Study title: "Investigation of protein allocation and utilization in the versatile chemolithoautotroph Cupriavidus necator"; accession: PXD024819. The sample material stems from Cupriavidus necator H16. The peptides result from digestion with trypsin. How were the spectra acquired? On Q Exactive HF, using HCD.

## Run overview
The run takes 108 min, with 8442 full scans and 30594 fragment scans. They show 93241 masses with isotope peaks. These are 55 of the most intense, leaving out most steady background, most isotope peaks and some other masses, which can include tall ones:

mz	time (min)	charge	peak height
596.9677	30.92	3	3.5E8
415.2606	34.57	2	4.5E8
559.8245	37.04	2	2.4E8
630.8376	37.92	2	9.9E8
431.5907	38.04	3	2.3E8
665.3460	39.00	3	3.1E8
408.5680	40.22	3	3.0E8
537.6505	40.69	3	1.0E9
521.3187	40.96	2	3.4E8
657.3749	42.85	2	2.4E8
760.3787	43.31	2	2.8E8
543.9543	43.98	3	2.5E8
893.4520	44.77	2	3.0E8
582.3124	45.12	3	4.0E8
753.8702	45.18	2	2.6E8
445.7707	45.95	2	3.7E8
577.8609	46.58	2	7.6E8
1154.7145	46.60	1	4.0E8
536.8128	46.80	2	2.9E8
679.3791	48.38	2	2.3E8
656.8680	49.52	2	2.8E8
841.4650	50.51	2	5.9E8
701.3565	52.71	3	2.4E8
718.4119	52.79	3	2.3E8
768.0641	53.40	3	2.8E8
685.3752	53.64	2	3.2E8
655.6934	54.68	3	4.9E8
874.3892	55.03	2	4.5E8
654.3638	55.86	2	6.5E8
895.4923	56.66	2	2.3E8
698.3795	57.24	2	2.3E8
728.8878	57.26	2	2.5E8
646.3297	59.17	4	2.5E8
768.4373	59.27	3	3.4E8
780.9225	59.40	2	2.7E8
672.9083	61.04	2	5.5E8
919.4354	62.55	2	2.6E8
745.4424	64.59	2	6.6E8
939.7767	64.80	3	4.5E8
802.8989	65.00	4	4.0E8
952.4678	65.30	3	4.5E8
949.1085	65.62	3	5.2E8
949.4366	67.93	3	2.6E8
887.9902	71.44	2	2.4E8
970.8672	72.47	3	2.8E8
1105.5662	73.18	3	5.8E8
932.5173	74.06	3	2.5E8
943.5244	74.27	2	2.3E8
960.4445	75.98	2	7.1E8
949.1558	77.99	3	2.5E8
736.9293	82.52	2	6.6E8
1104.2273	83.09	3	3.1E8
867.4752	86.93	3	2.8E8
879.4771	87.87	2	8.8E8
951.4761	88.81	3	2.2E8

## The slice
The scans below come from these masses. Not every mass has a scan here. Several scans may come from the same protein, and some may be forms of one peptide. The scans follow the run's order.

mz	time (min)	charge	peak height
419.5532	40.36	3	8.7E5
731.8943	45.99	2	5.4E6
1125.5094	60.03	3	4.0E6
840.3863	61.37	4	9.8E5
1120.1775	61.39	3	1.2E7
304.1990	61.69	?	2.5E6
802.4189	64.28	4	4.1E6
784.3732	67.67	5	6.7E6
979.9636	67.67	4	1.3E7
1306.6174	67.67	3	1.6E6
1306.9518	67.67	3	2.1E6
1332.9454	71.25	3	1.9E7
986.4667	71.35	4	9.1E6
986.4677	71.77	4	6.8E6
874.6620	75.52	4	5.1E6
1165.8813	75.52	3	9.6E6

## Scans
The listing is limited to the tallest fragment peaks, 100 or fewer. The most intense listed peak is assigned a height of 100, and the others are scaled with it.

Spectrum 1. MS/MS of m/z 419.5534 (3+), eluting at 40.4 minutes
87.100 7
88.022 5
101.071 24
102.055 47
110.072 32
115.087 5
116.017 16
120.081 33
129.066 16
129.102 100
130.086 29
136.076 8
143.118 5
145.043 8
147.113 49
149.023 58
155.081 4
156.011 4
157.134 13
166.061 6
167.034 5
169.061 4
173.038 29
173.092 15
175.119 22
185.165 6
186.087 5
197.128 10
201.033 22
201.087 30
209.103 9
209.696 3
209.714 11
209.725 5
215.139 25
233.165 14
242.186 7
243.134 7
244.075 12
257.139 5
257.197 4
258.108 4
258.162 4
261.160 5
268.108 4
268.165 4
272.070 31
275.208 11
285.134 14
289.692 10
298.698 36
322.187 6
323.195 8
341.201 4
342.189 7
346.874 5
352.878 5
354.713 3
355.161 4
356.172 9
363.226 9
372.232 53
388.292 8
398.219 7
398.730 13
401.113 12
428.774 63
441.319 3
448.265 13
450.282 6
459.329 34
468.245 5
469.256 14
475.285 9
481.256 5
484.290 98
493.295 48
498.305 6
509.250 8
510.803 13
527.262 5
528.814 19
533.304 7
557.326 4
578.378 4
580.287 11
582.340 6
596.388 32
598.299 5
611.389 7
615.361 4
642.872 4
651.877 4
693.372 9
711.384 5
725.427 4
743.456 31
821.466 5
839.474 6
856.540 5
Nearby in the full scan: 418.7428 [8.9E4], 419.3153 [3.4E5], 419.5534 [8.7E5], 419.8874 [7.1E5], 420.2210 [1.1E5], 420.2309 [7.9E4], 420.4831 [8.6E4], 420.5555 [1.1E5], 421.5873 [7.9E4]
Fragment assignments:
147.113: y1 +K
275.208: y2 +K
388.292: y3 +L
459.329: y4 +A
596.388: y5 +H
298.698: y5²⁺
743.456: y6 +F
372.232: y6²⁺
856.540: y7 +I
428.774: y7²⁺
493.295: y8²⁺ +E
528.814: y9²⁺ +A
352.878: y9³⁺
557.326: y10²⁺ +G
201.033: b2 +C[Pyro-carbamidomethyl]G
272.070: b3 +A
401.113: b4 +E
129.102: y1-H2O
130.086: y1-NH3
257.197: y2-H2O
441.319: y4-H2O
484.290: y8-H2O²⁺
116.017: a1
173.038: a2
244.075: a3
101.071: internal-GA-CO
129.066: internal-GA
173.092: internal-AE-CO
201.087: internal-AE
209.103: internal-HA
215.139: internal-EI-CO
233.165: internal-IF-CO
242.186: internal-LK
243.134: internal-EI
257.139: internal-FH-CO
258.108: internal-GAE
261.160: internal-IF
285.134: internal-FH
322.187: internal-HAL
356.172: internal-FHA
398.219: internal-IFH
450.282: internal-HALK
469.256: internal-IFHA
527.262: internal-EIFH
102.055: imm E
110.072: imm H
120.081: imm F
Top hit: C[Pyro-carbamidomethyl]GAEIFHALKK
Confidence: 0.90
Source protein: Enolase (eno, Q0KCE2)

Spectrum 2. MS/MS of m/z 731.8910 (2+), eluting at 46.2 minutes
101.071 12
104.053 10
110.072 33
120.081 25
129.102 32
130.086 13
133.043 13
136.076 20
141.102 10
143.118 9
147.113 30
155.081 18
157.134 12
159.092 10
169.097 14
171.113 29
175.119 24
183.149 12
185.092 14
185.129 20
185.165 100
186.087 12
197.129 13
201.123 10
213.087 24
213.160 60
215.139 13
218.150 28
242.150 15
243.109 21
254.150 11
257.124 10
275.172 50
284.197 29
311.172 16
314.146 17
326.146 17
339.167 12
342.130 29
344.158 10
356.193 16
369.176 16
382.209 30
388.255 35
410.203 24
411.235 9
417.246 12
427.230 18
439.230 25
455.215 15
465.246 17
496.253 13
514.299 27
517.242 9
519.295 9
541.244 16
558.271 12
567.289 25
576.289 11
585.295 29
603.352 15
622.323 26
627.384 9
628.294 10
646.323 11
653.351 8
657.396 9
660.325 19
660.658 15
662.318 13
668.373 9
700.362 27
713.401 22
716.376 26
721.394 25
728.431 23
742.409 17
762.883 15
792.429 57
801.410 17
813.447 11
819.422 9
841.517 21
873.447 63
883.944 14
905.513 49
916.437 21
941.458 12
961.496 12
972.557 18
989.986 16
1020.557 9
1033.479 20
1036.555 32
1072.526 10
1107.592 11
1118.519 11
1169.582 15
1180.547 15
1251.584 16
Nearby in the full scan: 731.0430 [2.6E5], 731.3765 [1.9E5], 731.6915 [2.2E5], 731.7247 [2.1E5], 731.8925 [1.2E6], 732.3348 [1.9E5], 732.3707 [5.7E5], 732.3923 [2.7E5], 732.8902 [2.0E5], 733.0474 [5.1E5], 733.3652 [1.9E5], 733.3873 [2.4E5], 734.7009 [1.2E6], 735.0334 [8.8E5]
Fragment assignments:
147.113: y1 +K
218.150: y2 +A
388.255: y4 +AV
622.323: y6 +SM[Oxidation]
721.394: y7 +V
792.429: y8 +A
905.513: y9 +L
1036.555: y10 +M
1107.592: y11 +A
171.113: b2 +LG
242.150: b3 +A
356.193: b4 +N
427.230: b5 +A
558.271: b6 +M
129.102: y1-H2O
130.086: y1-NH3
201.123: y2-NH3
657.396: y7-CH4SO
728.431: y8-CH4SO
841.517: y9-CH4SO
972.557: y10-CH4SO
339.167: b4-NH3
410.203: b5-NH3
541.244: b6-NH3
653.351: b7-H2O
143.118: a2
243.109: internal-GAN
257.124: internal-ANA
284.197: internal-LAV
314.146: internal-GANA
104.053: imm M
Top hit: LGANAMLAVSM[Oxidation]AVAK
Confidence: 0.99
Source protein: Enolase (eno, Q0KCE2)

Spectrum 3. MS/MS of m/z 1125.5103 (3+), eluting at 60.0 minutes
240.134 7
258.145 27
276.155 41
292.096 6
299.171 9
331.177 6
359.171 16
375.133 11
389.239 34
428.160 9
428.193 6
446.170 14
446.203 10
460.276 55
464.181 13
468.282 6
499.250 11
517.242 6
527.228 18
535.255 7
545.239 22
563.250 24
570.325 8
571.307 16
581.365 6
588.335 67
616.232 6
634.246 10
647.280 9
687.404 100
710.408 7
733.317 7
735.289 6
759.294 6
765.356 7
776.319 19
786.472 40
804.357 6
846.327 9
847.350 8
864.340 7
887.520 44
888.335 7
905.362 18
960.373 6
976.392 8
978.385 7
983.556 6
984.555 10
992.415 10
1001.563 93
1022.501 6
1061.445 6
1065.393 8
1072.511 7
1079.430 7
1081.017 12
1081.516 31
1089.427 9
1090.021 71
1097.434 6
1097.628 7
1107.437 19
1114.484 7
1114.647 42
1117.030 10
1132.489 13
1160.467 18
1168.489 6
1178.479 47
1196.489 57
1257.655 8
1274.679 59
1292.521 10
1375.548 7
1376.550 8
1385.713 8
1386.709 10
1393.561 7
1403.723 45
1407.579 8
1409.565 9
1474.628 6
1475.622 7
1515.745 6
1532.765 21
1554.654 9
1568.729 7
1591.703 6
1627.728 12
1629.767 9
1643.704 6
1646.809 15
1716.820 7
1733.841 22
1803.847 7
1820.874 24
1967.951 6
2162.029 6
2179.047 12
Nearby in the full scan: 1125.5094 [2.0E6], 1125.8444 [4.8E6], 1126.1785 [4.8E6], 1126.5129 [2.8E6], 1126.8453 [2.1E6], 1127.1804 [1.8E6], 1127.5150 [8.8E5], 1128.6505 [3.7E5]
Fragment assignments:
276.155: y2 +EK
389.239: y3 +I
460.276: y4 +A
588.335: y5 +Q
687.404: y6 +V
786.472: y7 +V
887.520: y8 +T
1001.563: y9 +N
1114.647: y10 +L
1274.679: y11 +C[Carbamidomethyl]
1403.723: y12 +E
1532.765: y13 +E
1646.809: y14 +N
1733.841: y15 +S
1820.874: y16 +S
1967.951: y17 +F
2179.047: y19 +PN
1090.021: y19²⁺
292.096: b3 +GM[Oxidation]S
464.181: b5 +TA
563.250: b6 +V
864.340: b9 +GDE
978.385: b11 +GG
1196.489: b13 +FA
1407.579: b15 +PN
1554.654: b16 +F
258.145: y2-H2O
570.325: y5-H2O
571.307: y5-NH3
983.556: y9-H2O
1097.628: y10-NH3
1257.655: y11-NH3
1385.713: y12-H2O
1515.745: y13-NH3
1629.767: y14-NH3
1716.820: y15-NH3
1803.847: y16-NH3
1081.017: y19-H2O²⁺
1081.516: y19-NH3²⁺
1117.030: y20-NH3²⁺
375.133: b4-H2O
446.170: b5-H2O
499.250: b6-CH4SO
545.239: b6-H2O
846.327: b9-H2O
960.373: b11-H2O
1107.437: b12-H2O
1132.489: b13-CH4SO
1178.479: b13-H2O
535.255: a6
1168.489: a13
299.171: internal-VQA
359.171: internal-PNF
446.203: internal-PNFS
647.280: internal-PNFSSN
1386.709: y12-H2O+i
Top hit: GM[Oxidation]STAVGDEGGFAPNFSSNEEC[Carbamidomethyl]LNTVVQAIEK
Confidence: 0.99
Source protein: Enolase (eno, Q0KCE2)

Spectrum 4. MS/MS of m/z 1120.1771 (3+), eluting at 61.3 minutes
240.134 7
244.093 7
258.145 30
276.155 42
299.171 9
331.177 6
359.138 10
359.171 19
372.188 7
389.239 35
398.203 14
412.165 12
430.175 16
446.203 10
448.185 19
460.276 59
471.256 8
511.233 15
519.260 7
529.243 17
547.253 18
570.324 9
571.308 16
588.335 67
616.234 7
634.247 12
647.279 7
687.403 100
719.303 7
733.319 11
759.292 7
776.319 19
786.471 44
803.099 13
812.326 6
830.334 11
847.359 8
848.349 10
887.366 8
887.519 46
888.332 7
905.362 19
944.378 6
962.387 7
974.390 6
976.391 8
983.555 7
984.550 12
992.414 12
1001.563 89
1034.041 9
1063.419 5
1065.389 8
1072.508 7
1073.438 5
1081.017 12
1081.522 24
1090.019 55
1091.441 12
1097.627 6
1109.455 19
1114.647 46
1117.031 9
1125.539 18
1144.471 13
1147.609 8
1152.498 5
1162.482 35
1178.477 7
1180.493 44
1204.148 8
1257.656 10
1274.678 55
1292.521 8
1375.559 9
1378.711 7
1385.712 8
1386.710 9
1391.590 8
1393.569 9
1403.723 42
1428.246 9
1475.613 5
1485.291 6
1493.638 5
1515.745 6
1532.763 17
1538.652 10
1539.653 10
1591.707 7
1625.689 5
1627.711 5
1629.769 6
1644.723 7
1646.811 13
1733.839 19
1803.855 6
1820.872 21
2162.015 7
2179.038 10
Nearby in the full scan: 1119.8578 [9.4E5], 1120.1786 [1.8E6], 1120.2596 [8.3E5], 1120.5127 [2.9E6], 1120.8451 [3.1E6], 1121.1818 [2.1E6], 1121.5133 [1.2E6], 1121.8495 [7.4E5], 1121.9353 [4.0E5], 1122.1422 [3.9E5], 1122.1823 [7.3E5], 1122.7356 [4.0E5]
Compared with scan 3, the neutral mass is about 16.00 Da lighter. Recurring here: that scan's y11, y12, y13, y14, y15, y16, y19 and y19²⁺. Shifted by that mass: scan 3's b5 to 448.185, b6 to 547.253, b9 to 848.349, b11 to 962.387, b13 to 1180.493.
Fragment assignments:
276.155: y2 +EK
389.239: y3 +I
460.276: y4 +A
588.335: y5 +Q
687.403: y6 +V
786.471: y7 +V
887.519: y8 +T
1001.563: y9 +N
1114.647: y10 +L
1274.678: y11 +C[Carbamidomethyl]
1403.723: y12 +E
1532.763: y13 +E
1646.811: y14 +N
1733.839: y15 +S
1820.872: y16 +S
2179.038: y19 +PNF
1090.019: y19²⁺
1125.539: y20²⁺ +A
448.185: b5
547.253: b6 +V
719.303: b8 +GD
848.349: b9 +E
905.362: b10 +G
962.387: b11 +G
1109.455: b12 +F
1180.493: b13 +A
1391.590: b15 +PN
1538.652: b16 +F
1625.689: b17 +S
258.145: y2-H2O
570.324: y5-H2O
571.308: y5-NH3
983.555: y9-H2O
1097.627: y10-NH3
1257.656: y11-NH3
1385.712: y12-H2O
1515.745: y13-NH3
1629.769: y14-NH3
1803.855: y16-NH3
2162.015: y19-NH3
1081.017: y19-H2O²⁺
1117.031: y20-NH3²⁺
359.138: b4-H2O
430.175: b5-H2O
529.243: b6-H2O
830.334: b9-H2O
944.378: b11-H2O
1091.441: b12-H2O
1162.482: b13-H2O
519.260: a6
1152.498: a13
244.093: internal-NE
299.171: internal-VQA
359.171: internal-PNF
446.203: internal-PNFS
647.279: internal-PNFSSN
1081.522: y19-H2O²⁺+i
1386.710: y12-H2O+i
1539.653: b16+i
Top hit: GMSTAVGDEGGFAPNFSSNEEC[Carbamidomethyl]LNTVVQAIEK
Confidence: 0.99
Source protein: Enolase (eno, Q0KCE2)

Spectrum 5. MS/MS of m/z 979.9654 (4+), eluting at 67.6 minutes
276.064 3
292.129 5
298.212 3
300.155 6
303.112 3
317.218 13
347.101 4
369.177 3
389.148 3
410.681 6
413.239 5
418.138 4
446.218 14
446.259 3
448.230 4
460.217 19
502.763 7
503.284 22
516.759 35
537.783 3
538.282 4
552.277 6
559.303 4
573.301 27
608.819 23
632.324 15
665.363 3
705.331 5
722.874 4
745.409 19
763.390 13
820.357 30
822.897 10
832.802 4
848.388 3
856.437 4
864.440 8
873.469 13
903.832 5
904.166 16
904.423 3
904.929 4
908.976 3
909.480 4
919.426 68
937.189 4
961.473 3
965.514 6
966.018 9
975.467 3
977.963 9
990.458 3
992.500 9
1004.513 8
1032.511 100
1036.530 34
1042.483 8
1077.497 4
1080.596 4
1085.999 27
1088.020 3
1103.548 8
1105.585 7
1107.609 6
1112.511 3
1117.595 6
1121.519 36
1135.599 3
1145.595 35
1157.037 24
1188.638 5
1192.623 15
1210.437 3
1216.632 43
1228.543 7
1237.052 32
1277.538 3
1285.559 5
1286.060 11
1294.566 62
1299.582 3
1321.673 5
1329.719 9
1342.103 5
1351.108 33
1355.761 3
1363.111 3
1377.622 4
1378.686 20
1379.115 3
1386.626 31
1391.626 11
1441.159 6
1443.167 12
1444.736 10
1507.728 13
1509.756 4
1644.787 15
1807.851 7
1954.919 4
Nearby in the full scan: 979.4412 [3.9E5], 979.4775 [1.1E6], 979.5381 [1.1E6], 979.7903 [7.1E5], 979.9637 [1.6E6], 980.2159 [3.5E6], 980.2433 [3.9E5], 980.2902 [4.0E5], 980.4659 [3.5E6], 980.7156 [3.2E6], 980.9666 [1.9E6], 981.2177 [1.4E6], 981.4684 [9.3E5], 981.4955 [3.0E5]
Fragment assignments:
317.218: y3 +GLK
446.259: y4 +E
503.284: y5 +G
632.324: y6 +E
745.409: y7 +L
873.469: y8 +Q
1036.530: y9 +Y
1135.599: y10 +V
1192.623: y11 +G
1321.673: y12 +E
1378.686: y13 +G
1507.728: y14 +E
1644.787: y15 +H
822.897: y15²⁺
1807.851: y16 +Y
904.423: y16²⁺
1954.919: y17 +F
977.963: y17²⁺
1042.483: y18²⁺ +E
1085.999: y19²⁺ +S
1121.519: y20²⁺ +A
1157.037: y21²⁺ +A
1237.052: y22²⁺ +C[Carbamidomethyl]
1294.566: y23²⁺ +D
1351.108: y24²⁺ +L
1386.626: y25²⁺ +A
1443.167: y26²⁺ +L
292.129: b3 +AGY
448.230: b4 +R
705.331: b7 +AGE
820.357: b8 +D
410.681: b8²⁺
919.426: b9 +V
460.217: b9²⁺
1032.511: b10 +L
516.759: b10²⁺
1145.595: b11 +L
573.301: b11²⁺
1216.632: b12 +A
608.819: b12²⁺
1329.719: b13 +L
665.363: b13²⁺
1444.736: b14 +D
722.874: b14²⁺
1363.111: b25²⁺
1391.626: b26²⁺ +G
1441.159: b27²⁺ +V
856.437: y8-NH3
1117.595: y10-H2O
559.303: y10-H2O²⁺
1112.511: y20-H2O²⁺
1228.543: y22-NH3²⁺
1285.559: y23-H2O²⁺
1286.060: y23-NH3²⁺
1342.103: y24-H2O²⁺
1377.622: y25-H2O²⁺
1004.513: a10
1188.638: a12
975.467: precursor-H2O⁴⁺
276.064: internal-DC[Carbamidomethyl]
298.212: internal-LLA
300.155: internal-ALD
303.112: internal-C[Carbamidomethyl]AA
347.101: internal-DC[Carbamidomethyl]A
389.148: internal-LDC[Carbamidomethyl]
413.239: internal-LALD
418.138: internal-DC[Carbamidomethyl]AA
904.929: y16²⁺+i
Top hit: AGYRAGEDVLLALDC[Carbamidomethyl]AASEFYHEGEGVYQLEGEGLK
Confidence: 0.99
Source protein: Enolase (eno, Q0KCE2)

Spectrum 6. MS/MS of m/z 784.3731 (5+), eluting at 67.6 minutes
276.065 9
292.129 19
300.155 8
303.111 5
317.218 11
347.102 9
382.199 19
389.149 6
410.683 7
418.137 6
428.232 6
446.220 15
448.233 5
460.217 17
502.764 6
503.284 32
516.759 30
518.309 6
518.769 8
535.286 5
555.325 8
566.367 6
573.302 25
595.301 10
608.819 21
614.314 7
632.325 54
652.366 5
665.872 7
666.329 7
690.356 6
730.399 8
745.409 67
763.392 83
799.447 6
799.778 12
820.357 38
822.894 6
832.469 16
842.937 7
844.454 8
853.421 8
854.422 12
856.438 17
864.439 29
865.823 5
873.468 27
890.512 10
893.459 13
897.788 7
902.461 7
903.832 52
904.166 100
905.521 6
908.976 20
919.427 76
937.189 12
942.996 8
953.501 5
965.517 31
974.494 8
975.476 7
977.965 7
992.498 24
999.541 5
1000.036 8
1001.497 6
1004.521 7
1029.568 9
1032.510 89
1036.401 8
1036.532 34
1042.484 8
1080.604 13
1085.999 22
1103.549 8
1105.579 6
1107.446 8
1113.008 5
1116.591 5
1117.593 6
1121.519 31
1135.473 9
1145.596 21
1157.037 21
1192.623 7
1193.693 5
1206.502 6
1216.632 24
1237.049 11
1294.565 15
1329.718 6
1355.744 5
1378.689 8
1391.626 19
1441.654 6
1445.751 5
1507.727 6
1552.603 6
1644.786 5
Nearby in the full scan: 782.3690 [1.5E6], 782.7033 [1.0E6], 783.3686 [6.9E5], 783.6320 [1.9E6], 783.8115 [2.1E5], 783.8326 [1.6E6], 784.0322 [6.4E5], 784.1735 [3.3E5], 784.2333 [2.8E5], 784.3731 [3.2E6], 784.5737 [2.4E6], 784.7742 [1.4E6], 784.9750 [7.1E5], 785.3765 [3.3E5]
Fragment assignments:
317.218: y3 +GLK
503.284: y5 +GE
632.325: y6 +E
745.409: y7 +L
873.468: y8 +Q
1036.532: y9 +Y
518.769: y9²⁺
1192.623: y11 +GV
1378.689: y13 +GE
1507.727: y14 +E
1644.786: y15 +H
822.894: y15²⁺
977.965: y17²⁺ +FY
1042.484: y18²⁺ +E
1085.999: y19²⁺ +S
1121.519: y20²⁺ +A
1157.037: y21²⁺ +A
1237.049: y22²⁺ +C[Carbamidomethyl]
1294.565: y23²⁺ +D
292.129: b3 +AGY
448.233: b4 +R
820.357: b8
410.683: b8²⁺
919.427: b9 +V
460.217: b9²⁺
1032.510: b10 +L
516.759: b10²⁺
1145.596: b11 +L
573.302: b11²⁺
1216.632: b12 +A
608.819: b12²⁺
1329.718: b13 +L
1391.626: b26²⁺
614.314: y6-H2O
856.438: y8-NH3
428.232: y8-H2O²⁺
1117.593: y10-H2O
1113.008: y20-NH3²⁺
1004.521: a10
276.065: internal-DC[Carbamidomethyl]
300.155: internal-ALD
303.111: internal-C[Carbamidomethyl]AA
347.102: internal-DC[Carbamidomethyl]A
389.149: internal-LDC[Carbamidomethyl]
418.137: internal-DC[Carbamidomethyl]AA
Top hit: AGYRAGEDVLLALDC[Carbamidomethyl]AASEFYHEGEGVYQLEGEGLK via the M+1 peak
Confidence: 0.99
Source protein: Enolase (eno, Q0KCE2)

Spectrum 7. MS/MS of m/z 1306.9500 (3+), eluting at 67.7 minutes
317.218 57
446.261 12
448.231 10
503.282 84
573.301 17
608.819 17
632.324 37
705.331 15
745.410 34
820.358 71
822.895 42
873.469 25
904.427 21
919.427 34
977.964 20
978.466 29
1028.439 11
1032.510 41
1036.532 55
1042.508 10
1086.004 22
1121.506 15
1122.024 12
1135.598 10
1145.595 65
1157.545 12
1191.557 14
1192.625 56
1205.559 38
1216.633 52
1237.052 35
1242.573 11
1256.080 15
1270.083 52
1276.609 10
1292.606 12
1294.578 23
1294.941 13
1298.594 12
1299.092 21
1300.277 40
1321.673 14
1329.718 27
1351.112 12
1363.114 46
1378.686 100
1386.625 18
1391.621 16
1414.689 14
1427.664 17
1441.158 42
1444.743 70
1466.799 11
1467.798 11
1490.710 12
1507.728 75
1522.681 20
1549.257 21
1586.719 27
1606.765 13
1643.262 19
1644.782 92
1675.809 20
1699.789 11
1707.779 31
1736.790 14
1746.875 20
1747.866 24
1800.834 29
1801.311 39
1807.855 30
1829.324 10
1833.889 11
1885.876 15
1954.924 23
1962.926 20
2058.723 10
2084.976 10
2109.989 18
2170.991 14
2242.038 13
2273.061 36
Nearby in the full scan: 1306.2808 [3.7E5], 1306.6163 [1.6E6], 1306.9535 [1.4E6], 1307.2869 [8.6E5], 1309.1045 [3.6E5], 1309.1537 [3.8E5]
Fragment assignments:
317.218: y3 +GLK
446.261: y4 +E
503.282: y5 +G
632.324: y6 +E
745.410: y7 +L
873.469: y8 +Q
1036.532: y9 +Y
1135.598: y10 +V
1192.625: y11 +G
1321.673: y12 +E
1378.686: y13 +G
1507.728: y14 +E
1644.782: y15 +H
822.895: y15²⁺
1807.855: y16 +Y
904.427: y16²⁺
1954.924: y17 +F
977.964: y17²⁺
2170.991: y19 +SE
1086.004: y19²⁺
2242.038: y20 +A
1237.052: y22²⁺ +C[Carbamidomethyl]A
1351.112: y24²⁺ +LD
1386.625: y25²⁺ +A
1549.257: y28²⁺ +VLL
1606.765: y29²⁺ +D
1699.789: y31²⁺ +GE
448.231: b4
705.331: b7 +AGE
820.358: b8 +D
919.427: b9 +V
1032.510: b10 +L
1145.595: b11 +L
573.301: b11²⁺
1216.633: b12 +A
608.819: b12²⁺
1329.718: b13 +L
1444.743: b14 +D
1675.809: b16 +C[Carbamidomethyl]A
1833.889: b18 +AS
1962.926: b19 +E
2109.989: b20 +F
2273.061: b21 +Y
1205.559: b22²⁺ +H
1270.083: b23²⁺ +E
1298.594: b24²⁺ +G
1363.114: b25²⁺ +E
1391.621: b26²⁺ +G
1441.158: b27²⁺ +V
1522.681: b28²⁺ +Y
1586.719: b29²⁺ +Q
1643.262: b30²⁺ +L
1707.779: b31²⁺ +E
1829.324: b34²⁺ +GEG
1885.876: b35²⁺ +L
1490.710: y14-NH3
1300.277: precursor-H2O³⁺
978.466: y17²⁺+i
1299.092: b24²⁺+i
Top hit: AGYRAGEDVLLALDC[Carbamidomethyl]AASEFYHEGEGVYQLEGEGLK via the M+2 peak
Confidence: 0.99
Source protein: Enolase (eno, Q0KCE2)

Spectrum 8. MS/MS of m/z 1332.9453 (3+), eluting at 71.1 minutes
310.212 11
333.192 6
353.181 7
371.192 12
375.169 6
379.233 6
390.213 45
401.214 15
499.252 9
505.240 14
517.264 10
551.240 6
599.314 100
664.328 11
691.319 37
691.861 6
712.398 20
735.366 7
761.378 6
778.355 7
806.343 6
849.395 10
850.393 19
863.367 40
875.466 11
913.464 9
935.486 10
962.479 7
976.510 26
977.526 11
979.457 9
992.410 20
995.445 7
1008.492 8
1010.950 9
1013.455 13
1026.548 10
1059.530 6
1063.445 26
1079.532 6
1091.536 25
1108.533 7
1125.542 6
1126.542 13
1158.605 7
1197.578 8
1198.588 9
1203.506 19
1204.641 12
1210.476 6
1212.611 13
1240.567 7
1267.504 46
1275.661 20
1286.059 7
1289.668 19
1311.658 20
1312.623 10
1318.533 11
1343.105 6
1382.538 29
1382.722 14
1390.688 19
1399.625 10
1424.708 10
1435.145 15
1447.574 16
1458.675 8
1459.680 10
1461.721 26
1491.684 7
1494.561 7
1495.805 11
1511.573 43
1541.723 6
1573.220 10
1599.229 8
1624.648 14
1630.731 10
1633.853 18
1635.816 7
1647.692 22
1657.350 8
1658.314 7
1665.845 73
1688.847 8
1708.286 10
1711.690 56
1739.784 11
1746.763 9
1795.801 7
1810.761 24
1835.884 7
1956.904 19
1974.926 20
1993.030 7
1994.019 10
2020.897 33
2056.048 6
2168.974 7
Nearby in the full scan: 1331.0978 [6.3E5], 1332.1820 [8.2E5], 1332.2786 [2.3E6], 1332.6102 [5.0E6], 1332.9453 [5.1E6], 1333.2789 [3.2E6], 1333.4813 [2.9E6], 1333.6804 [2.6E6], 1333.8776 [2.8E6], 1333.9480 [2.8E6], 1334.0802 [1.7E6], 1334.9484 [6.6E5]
Fragment assignments:
333.192: y2 +WK
390.213: y3 +G
505.240: y4 +D
691.319: y5 +W
806.343: y6 +D
863.367: y7 +G
992.410: y8 +E
1063.445: y9 +A
1210.476: y10 +M[Oxidation]
1267.504: y11 +G
1382.538: y12 +D
1511.573: y13 +E
1624.648: y14 +I
1711.690: y15 +S
1810.761: y16 +V
2020.897: y18 +PI
1010.950: y18²⁺
1286.059: y22²⁺
1399.625: y24²⁺ +NL
1435.145: y25²⁺ +A
1491.684: y26²⁺ +L
1573.220: y27²⁺ +Y
1630.731: y28²⁺ +D
1739.784: y30²⁺ +FA
517.264: b5
664.328: b6 +F
735.366: b7 +A
850.393: b8 +D
1013.455: b9 +Y
1126.542: b10 +L
1197.578: b11 +A
1424.708: b13 +NL
1974.926: b17
1203.506: y11-CH4SO
1318.533: y12-CH4SO
1447.574: y13-CH4SO
1647.692: y15-CH4SO
1746.763: y16-CH4SO
1459.680: y26-CH4SO²⁺
371.192: b4-H2O
499.252: b5-H2O
995.445: b9-H2O
1108.533: b10-H2O
1956.904: b17-H2O
979.457: b17-NH3²⁺
310.212: internal-PIV
1198.588: b11+i
Top hit: LSSTQFADYLANLC[Carbamidomethyl]DKFPIVSIEDGM[Oxidation]AEGDWDGWK via the M+2 peak
Confidence: 0.99
Source protein: Enolase (eno, Q0KCE2)

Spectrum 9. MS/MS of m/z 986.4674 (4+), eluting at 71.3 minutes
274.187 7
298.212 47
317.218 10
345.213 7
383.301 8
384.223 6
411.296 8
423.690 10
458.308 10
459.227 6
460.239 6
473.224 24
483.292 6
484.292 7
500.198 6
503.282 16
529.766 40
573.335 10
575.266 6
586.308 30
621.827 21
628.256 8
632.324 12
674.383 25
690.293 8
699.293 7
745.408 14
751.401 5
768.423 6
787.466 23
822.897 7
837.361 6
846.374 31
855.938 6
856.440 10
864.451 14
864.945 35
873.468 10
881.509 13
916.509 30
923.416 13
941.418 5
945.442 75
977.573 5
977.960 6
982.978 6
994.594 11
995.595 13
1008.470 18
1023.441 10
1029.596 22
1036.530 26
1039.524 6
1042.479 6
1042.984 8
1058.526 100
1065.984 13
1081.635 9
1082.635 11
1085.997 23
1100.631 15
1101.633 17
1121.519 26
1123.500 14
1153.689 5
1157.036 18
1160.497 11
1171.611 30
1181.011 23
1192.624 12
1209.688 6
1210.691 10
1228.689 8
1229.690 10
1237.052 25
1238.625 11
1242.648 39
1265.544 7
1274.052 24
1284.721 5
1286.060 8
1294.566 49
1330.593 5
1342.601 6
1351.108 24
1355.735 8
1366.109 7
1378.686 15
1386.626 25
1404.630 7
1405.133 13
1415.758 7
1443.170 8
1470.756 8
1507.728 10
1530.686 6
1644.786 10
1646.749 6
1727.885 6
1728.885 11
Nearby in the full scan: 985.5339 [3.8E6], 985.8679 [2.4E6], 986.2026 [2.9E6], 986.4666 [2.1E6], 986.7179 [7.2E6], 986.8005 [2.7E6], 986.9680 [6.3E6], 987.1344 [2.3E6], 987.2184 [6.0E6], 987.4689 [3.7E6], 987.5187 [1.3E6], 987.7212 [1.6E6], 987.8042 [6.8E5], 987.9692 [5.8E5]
Fragment assignments: none
Top hit: no peptide assigned

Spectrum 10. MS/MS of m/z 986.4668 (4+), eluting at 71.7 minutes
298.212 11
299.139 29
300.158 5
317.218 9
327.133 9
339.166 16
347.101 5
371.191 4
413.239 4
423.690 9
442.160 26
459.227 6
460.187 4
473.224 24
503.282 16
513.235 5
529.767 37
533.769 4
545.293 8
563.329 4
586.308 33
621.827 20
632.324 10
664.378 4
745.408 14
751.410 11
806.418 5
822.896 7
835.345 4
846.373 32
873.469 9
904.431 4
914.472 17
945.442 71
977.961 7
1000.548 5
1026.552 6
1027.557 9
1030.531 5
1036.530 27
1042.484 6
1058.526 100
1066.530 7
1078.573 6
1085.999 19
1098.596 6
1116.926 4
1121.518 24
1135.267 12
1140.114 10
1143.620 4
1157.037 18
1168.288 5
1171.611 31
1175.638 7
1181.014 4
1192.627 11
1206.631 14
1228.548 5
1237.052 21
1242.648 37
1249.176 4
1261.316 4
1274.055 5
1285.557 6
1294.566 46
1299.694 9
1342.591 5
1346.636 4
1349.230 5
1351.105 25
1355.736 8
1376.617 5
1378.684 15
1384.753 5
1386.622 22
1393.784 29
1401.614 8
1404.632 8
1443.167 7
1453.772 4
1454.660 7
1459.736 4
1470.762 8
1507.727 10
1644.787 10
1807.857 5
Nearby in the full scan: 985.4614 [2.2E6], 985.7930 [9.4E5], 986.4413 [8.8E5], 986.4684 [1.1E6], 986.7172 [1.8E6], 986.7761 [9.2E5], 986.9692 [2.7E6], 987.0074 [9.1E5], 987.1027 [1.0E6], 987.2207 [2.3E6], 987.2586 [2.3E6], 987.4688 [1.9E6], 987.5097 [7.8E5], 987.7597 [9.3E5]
Fragment assignments:
317.218: y3 +GLK
503.282: y5 +GE
632.324: y6 +E
745.408: y7 +L
873.469: y8 +Q
1036.530: y9 +Y
1192.627: y11 +GV
1378.684: y13 +GE
1507.727: y14 +E
1644.787: y15 +H
822.896: y15²⁺
1807.857: y16 +Y
904.431: y16²⁺
977.961: y17²⁺ +F
1042.484: y18²⁺ +E
1085.999: y19²⁺ +S
1121.518: y20²⁺ +A
1157.037: y21²⁺ +A
1237.052: y22²⁺ +C[Carbamidomethyl]
1294.566: y23²⁺ +D
1351.105: y24²⁺ +L
1386.622: y25²⁺ +A
1443.167: y26²⁺ +L
846.373: b8
423.690: b8²⁺
945.442: b9 +V
473.224: b9²⁺
1058.526: b10 +L
529.767: b10²⁺
1171.611: b11 +L
586.308: b11²⁺
1242.648: b12 +A
621.827: b12²⁺
1355.736: b13 +L
1470.762: b14 +D
1404.632: b26²⁺
1228.548: b34³⁺
1285.557: y23-H2O²⁺
1342.591: y24-NH3²⁺
1030.531: a10
1143.620: a11
298.212: internal-LLA
300.158: internal-ALD
347.101: internal-DC[Carbamidomethyl]A
371.191: internal-QLE
413.239: internal-LALD
460.187: internal-ALDC[Carbamidomethyl]
Top hit: [Delta:H(2)C(2)]-AGYRAGEDVLLALDC[Carbamidomethyl]AASEFYHEGEGVYQLEGEGLK
Confidence: 0.25
Source protein: Enolase (eno, Q0KCE2), if the peptide is right

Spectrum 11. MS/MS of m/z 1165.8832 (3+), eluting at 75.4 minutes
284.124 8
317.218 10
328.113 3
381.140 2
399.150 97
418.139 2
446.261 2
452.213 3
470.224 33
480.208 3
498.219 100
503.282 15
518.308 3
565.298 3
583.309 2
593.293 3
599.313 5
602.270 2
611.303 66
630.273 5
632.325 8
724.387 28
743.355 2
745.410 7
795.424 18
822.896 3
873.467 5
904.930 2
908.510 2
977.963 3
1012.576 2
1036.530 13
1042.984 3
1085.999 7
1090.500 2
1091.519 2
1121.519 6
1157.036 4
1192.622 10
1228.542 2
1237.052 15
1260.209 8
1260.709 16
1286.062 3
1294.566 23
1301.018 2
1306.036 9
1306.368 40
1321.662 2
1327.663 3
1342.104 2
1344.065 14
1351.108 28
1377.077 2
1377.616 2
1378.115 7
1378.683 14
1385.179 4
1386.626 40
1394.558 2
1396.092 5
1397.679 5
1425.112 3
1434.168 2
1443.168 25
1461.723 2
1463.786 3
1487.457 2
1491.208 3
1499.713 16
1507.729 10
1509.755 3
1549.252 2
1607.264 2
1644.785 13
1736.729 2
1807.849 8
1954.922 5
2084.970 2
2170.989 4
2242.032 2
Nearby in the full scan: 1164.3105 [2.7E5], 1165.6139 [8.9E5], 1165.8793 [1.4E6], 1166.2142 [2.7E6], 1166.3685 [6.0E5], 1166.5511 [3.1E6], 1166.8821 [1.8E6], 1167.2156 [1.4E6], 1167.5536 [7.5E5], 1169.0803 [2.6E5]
Against scan 5, this peptide measures about 421.20 Da lighter. Shared peaks include that scan's y19²⁺, y20²⁺, y21²⁺, y22²⁺, y23²⁺, y24²⁺, y25²⁺ and y26²⁺. Shifted by that mass: that scan's b7 to 284.124 (b3 here), b8 to 399.150 (b4 here), b9 to 498.219 (b5 here), b10 to 611.303 (b6 here), b11 to 724.387 (b7 here).
Fragment assignments:
317.218: y3 +GLK
446.261: y4 +E
503.282: y5 +G
632.325: y6 +E
745.410: y7 +L
873.467: y8 +Q
1036.530: y9 +Y
1192.622: y11 +GV
1321.662: y12 +E
1378.683: y13 +G
1507.729: y14 +E
1644.785: y15 +H
822.896: y15²⁺
1807.849: y16 +Y
1954.922: y17 +F
977.963: y17²⁺
2170.989: y19 +SE
1085.999: y19²⁺
2242.032: y20 +A
1121.519: y20²⁺
1157.036: y21²⁺ +A
1237.052: y22²⁺ +C[Carbamidomethyl]
1294.566: y23²⁺ +D
1351.108: y24²⁺ +L
1386.626: y25²⁺ +A
1443.168: y26²⁺ +L
1499.713: y27²⁺ +L
1549.252: y28²⁺ +V
284.124: b3 +[Delta:H(2)C(2)]-AGE
399.150: b4 +D
498.219: b5 +V
611.303: b6 +L
724.387: b7 +L
795.424: b8 +A
908.510: b9 +L
1228.542: y22-NH3²⁺
1286.062: y23-NH3²⁺
1342.104: y24-H2O²⁺
1377.616: y25-H2O²⁺
1378.115: y25-NH3²⁺
1434.168: y26-H2O²⁺
1491.208: y27-NH3²⁺
381.140: b4-H2O
480.208: b5-H2O
593.293: b6-H2O
470.224: a5
583.309: a6
418.139: internal-DC[Carbamidomethyl]AA
Top hit: [Delta:H(2)C(2)]-AGEDVLLALDC[Carbamidomethyl]AASEFYHEGEGVYQLEGEGLK
Confidence: 0.90
Source protein: Enolase (eno, Q0KCE2)

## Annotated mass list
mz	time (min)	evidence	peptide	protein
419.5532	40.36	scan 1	C[Pyro-carbamidomethyl]GAEIFHALKK	eno
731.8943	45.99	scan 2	LGANAMLAVSM[Oxidation]AVAK	eno
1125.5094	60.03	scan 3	GM[Oxidation]STAVGDEGGFAPNFSSNEEC[Carbamidomethyl]LNTVVQAIEK	eno
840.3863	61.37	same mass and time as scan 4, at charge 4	GMSTAVGDEGGFAPNFSSNEEC[Carbamidomethyl]LNTVVQAIEK	eno
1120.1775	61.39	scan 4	GMSTAVGDEGGFAPNFSSNEEC[Carbamidomethyl]LNTVVQAIEK	eno
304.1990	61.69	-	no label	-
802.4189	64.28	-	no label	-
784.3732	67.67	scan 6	AGYRAGEDVLLALDC[Carbamidomethyl]AASEFYHEGEGVYQLEGEGLK via the M+1 peak	eno
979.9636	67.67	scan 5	AGYRAGEDVLLALDC[Carbamidomethyl]AASEFYHEGEGVYQLEGEGLK	eno
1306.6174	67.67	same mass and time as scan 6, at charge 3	AGYRAGEDVLLALDC[Carbamidomethyl]AASEFYHEGEGVYQLEGEGLK via the M+1 peak	eno
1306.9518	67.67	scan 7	AGYRAGEDVLLALDC[Carbamidomethyl]AASEFYHEGEGVYQLEGEGLK via the M+2 peak	eno
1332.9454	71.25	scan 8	LSSTQFADYLANLC[Carbamidomethyl]DKFPIVSIEDGM[Oxidation]AEGDWDGWK via the M+2 peak	eno
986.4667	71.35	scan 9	no label	-
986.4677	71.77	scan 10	[Delta:H(2)C(2)]-AGYRAGEDVLLALDC[Carbamidomethyl]AASEFYHEGEGVYQLEGEGLK (only a guess)	eno, if the peptide is right
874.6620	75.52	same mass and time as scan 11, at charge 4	[Delta:H(2)C(2)]-AGEDVLLALDC[Carbamidomethyl]AASEFYHEGEGVYQLEGEGLK	eno
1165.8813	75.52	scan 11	[Delta:H(2)C(2)]-AGEDVLLALDC[Carbamidomethyl]AASEFYHEGEGVYQLEGEGLK	eno

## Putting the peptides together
- Scans 1, 2, 3, 4, 5, 6, 7, 8 and 11: 6 peptides of Enolase (eno, Q0KCE2). These scans cover residues 106-120, 181-191 and 197-299 of its 429 residues. Scan 10 may belong here too.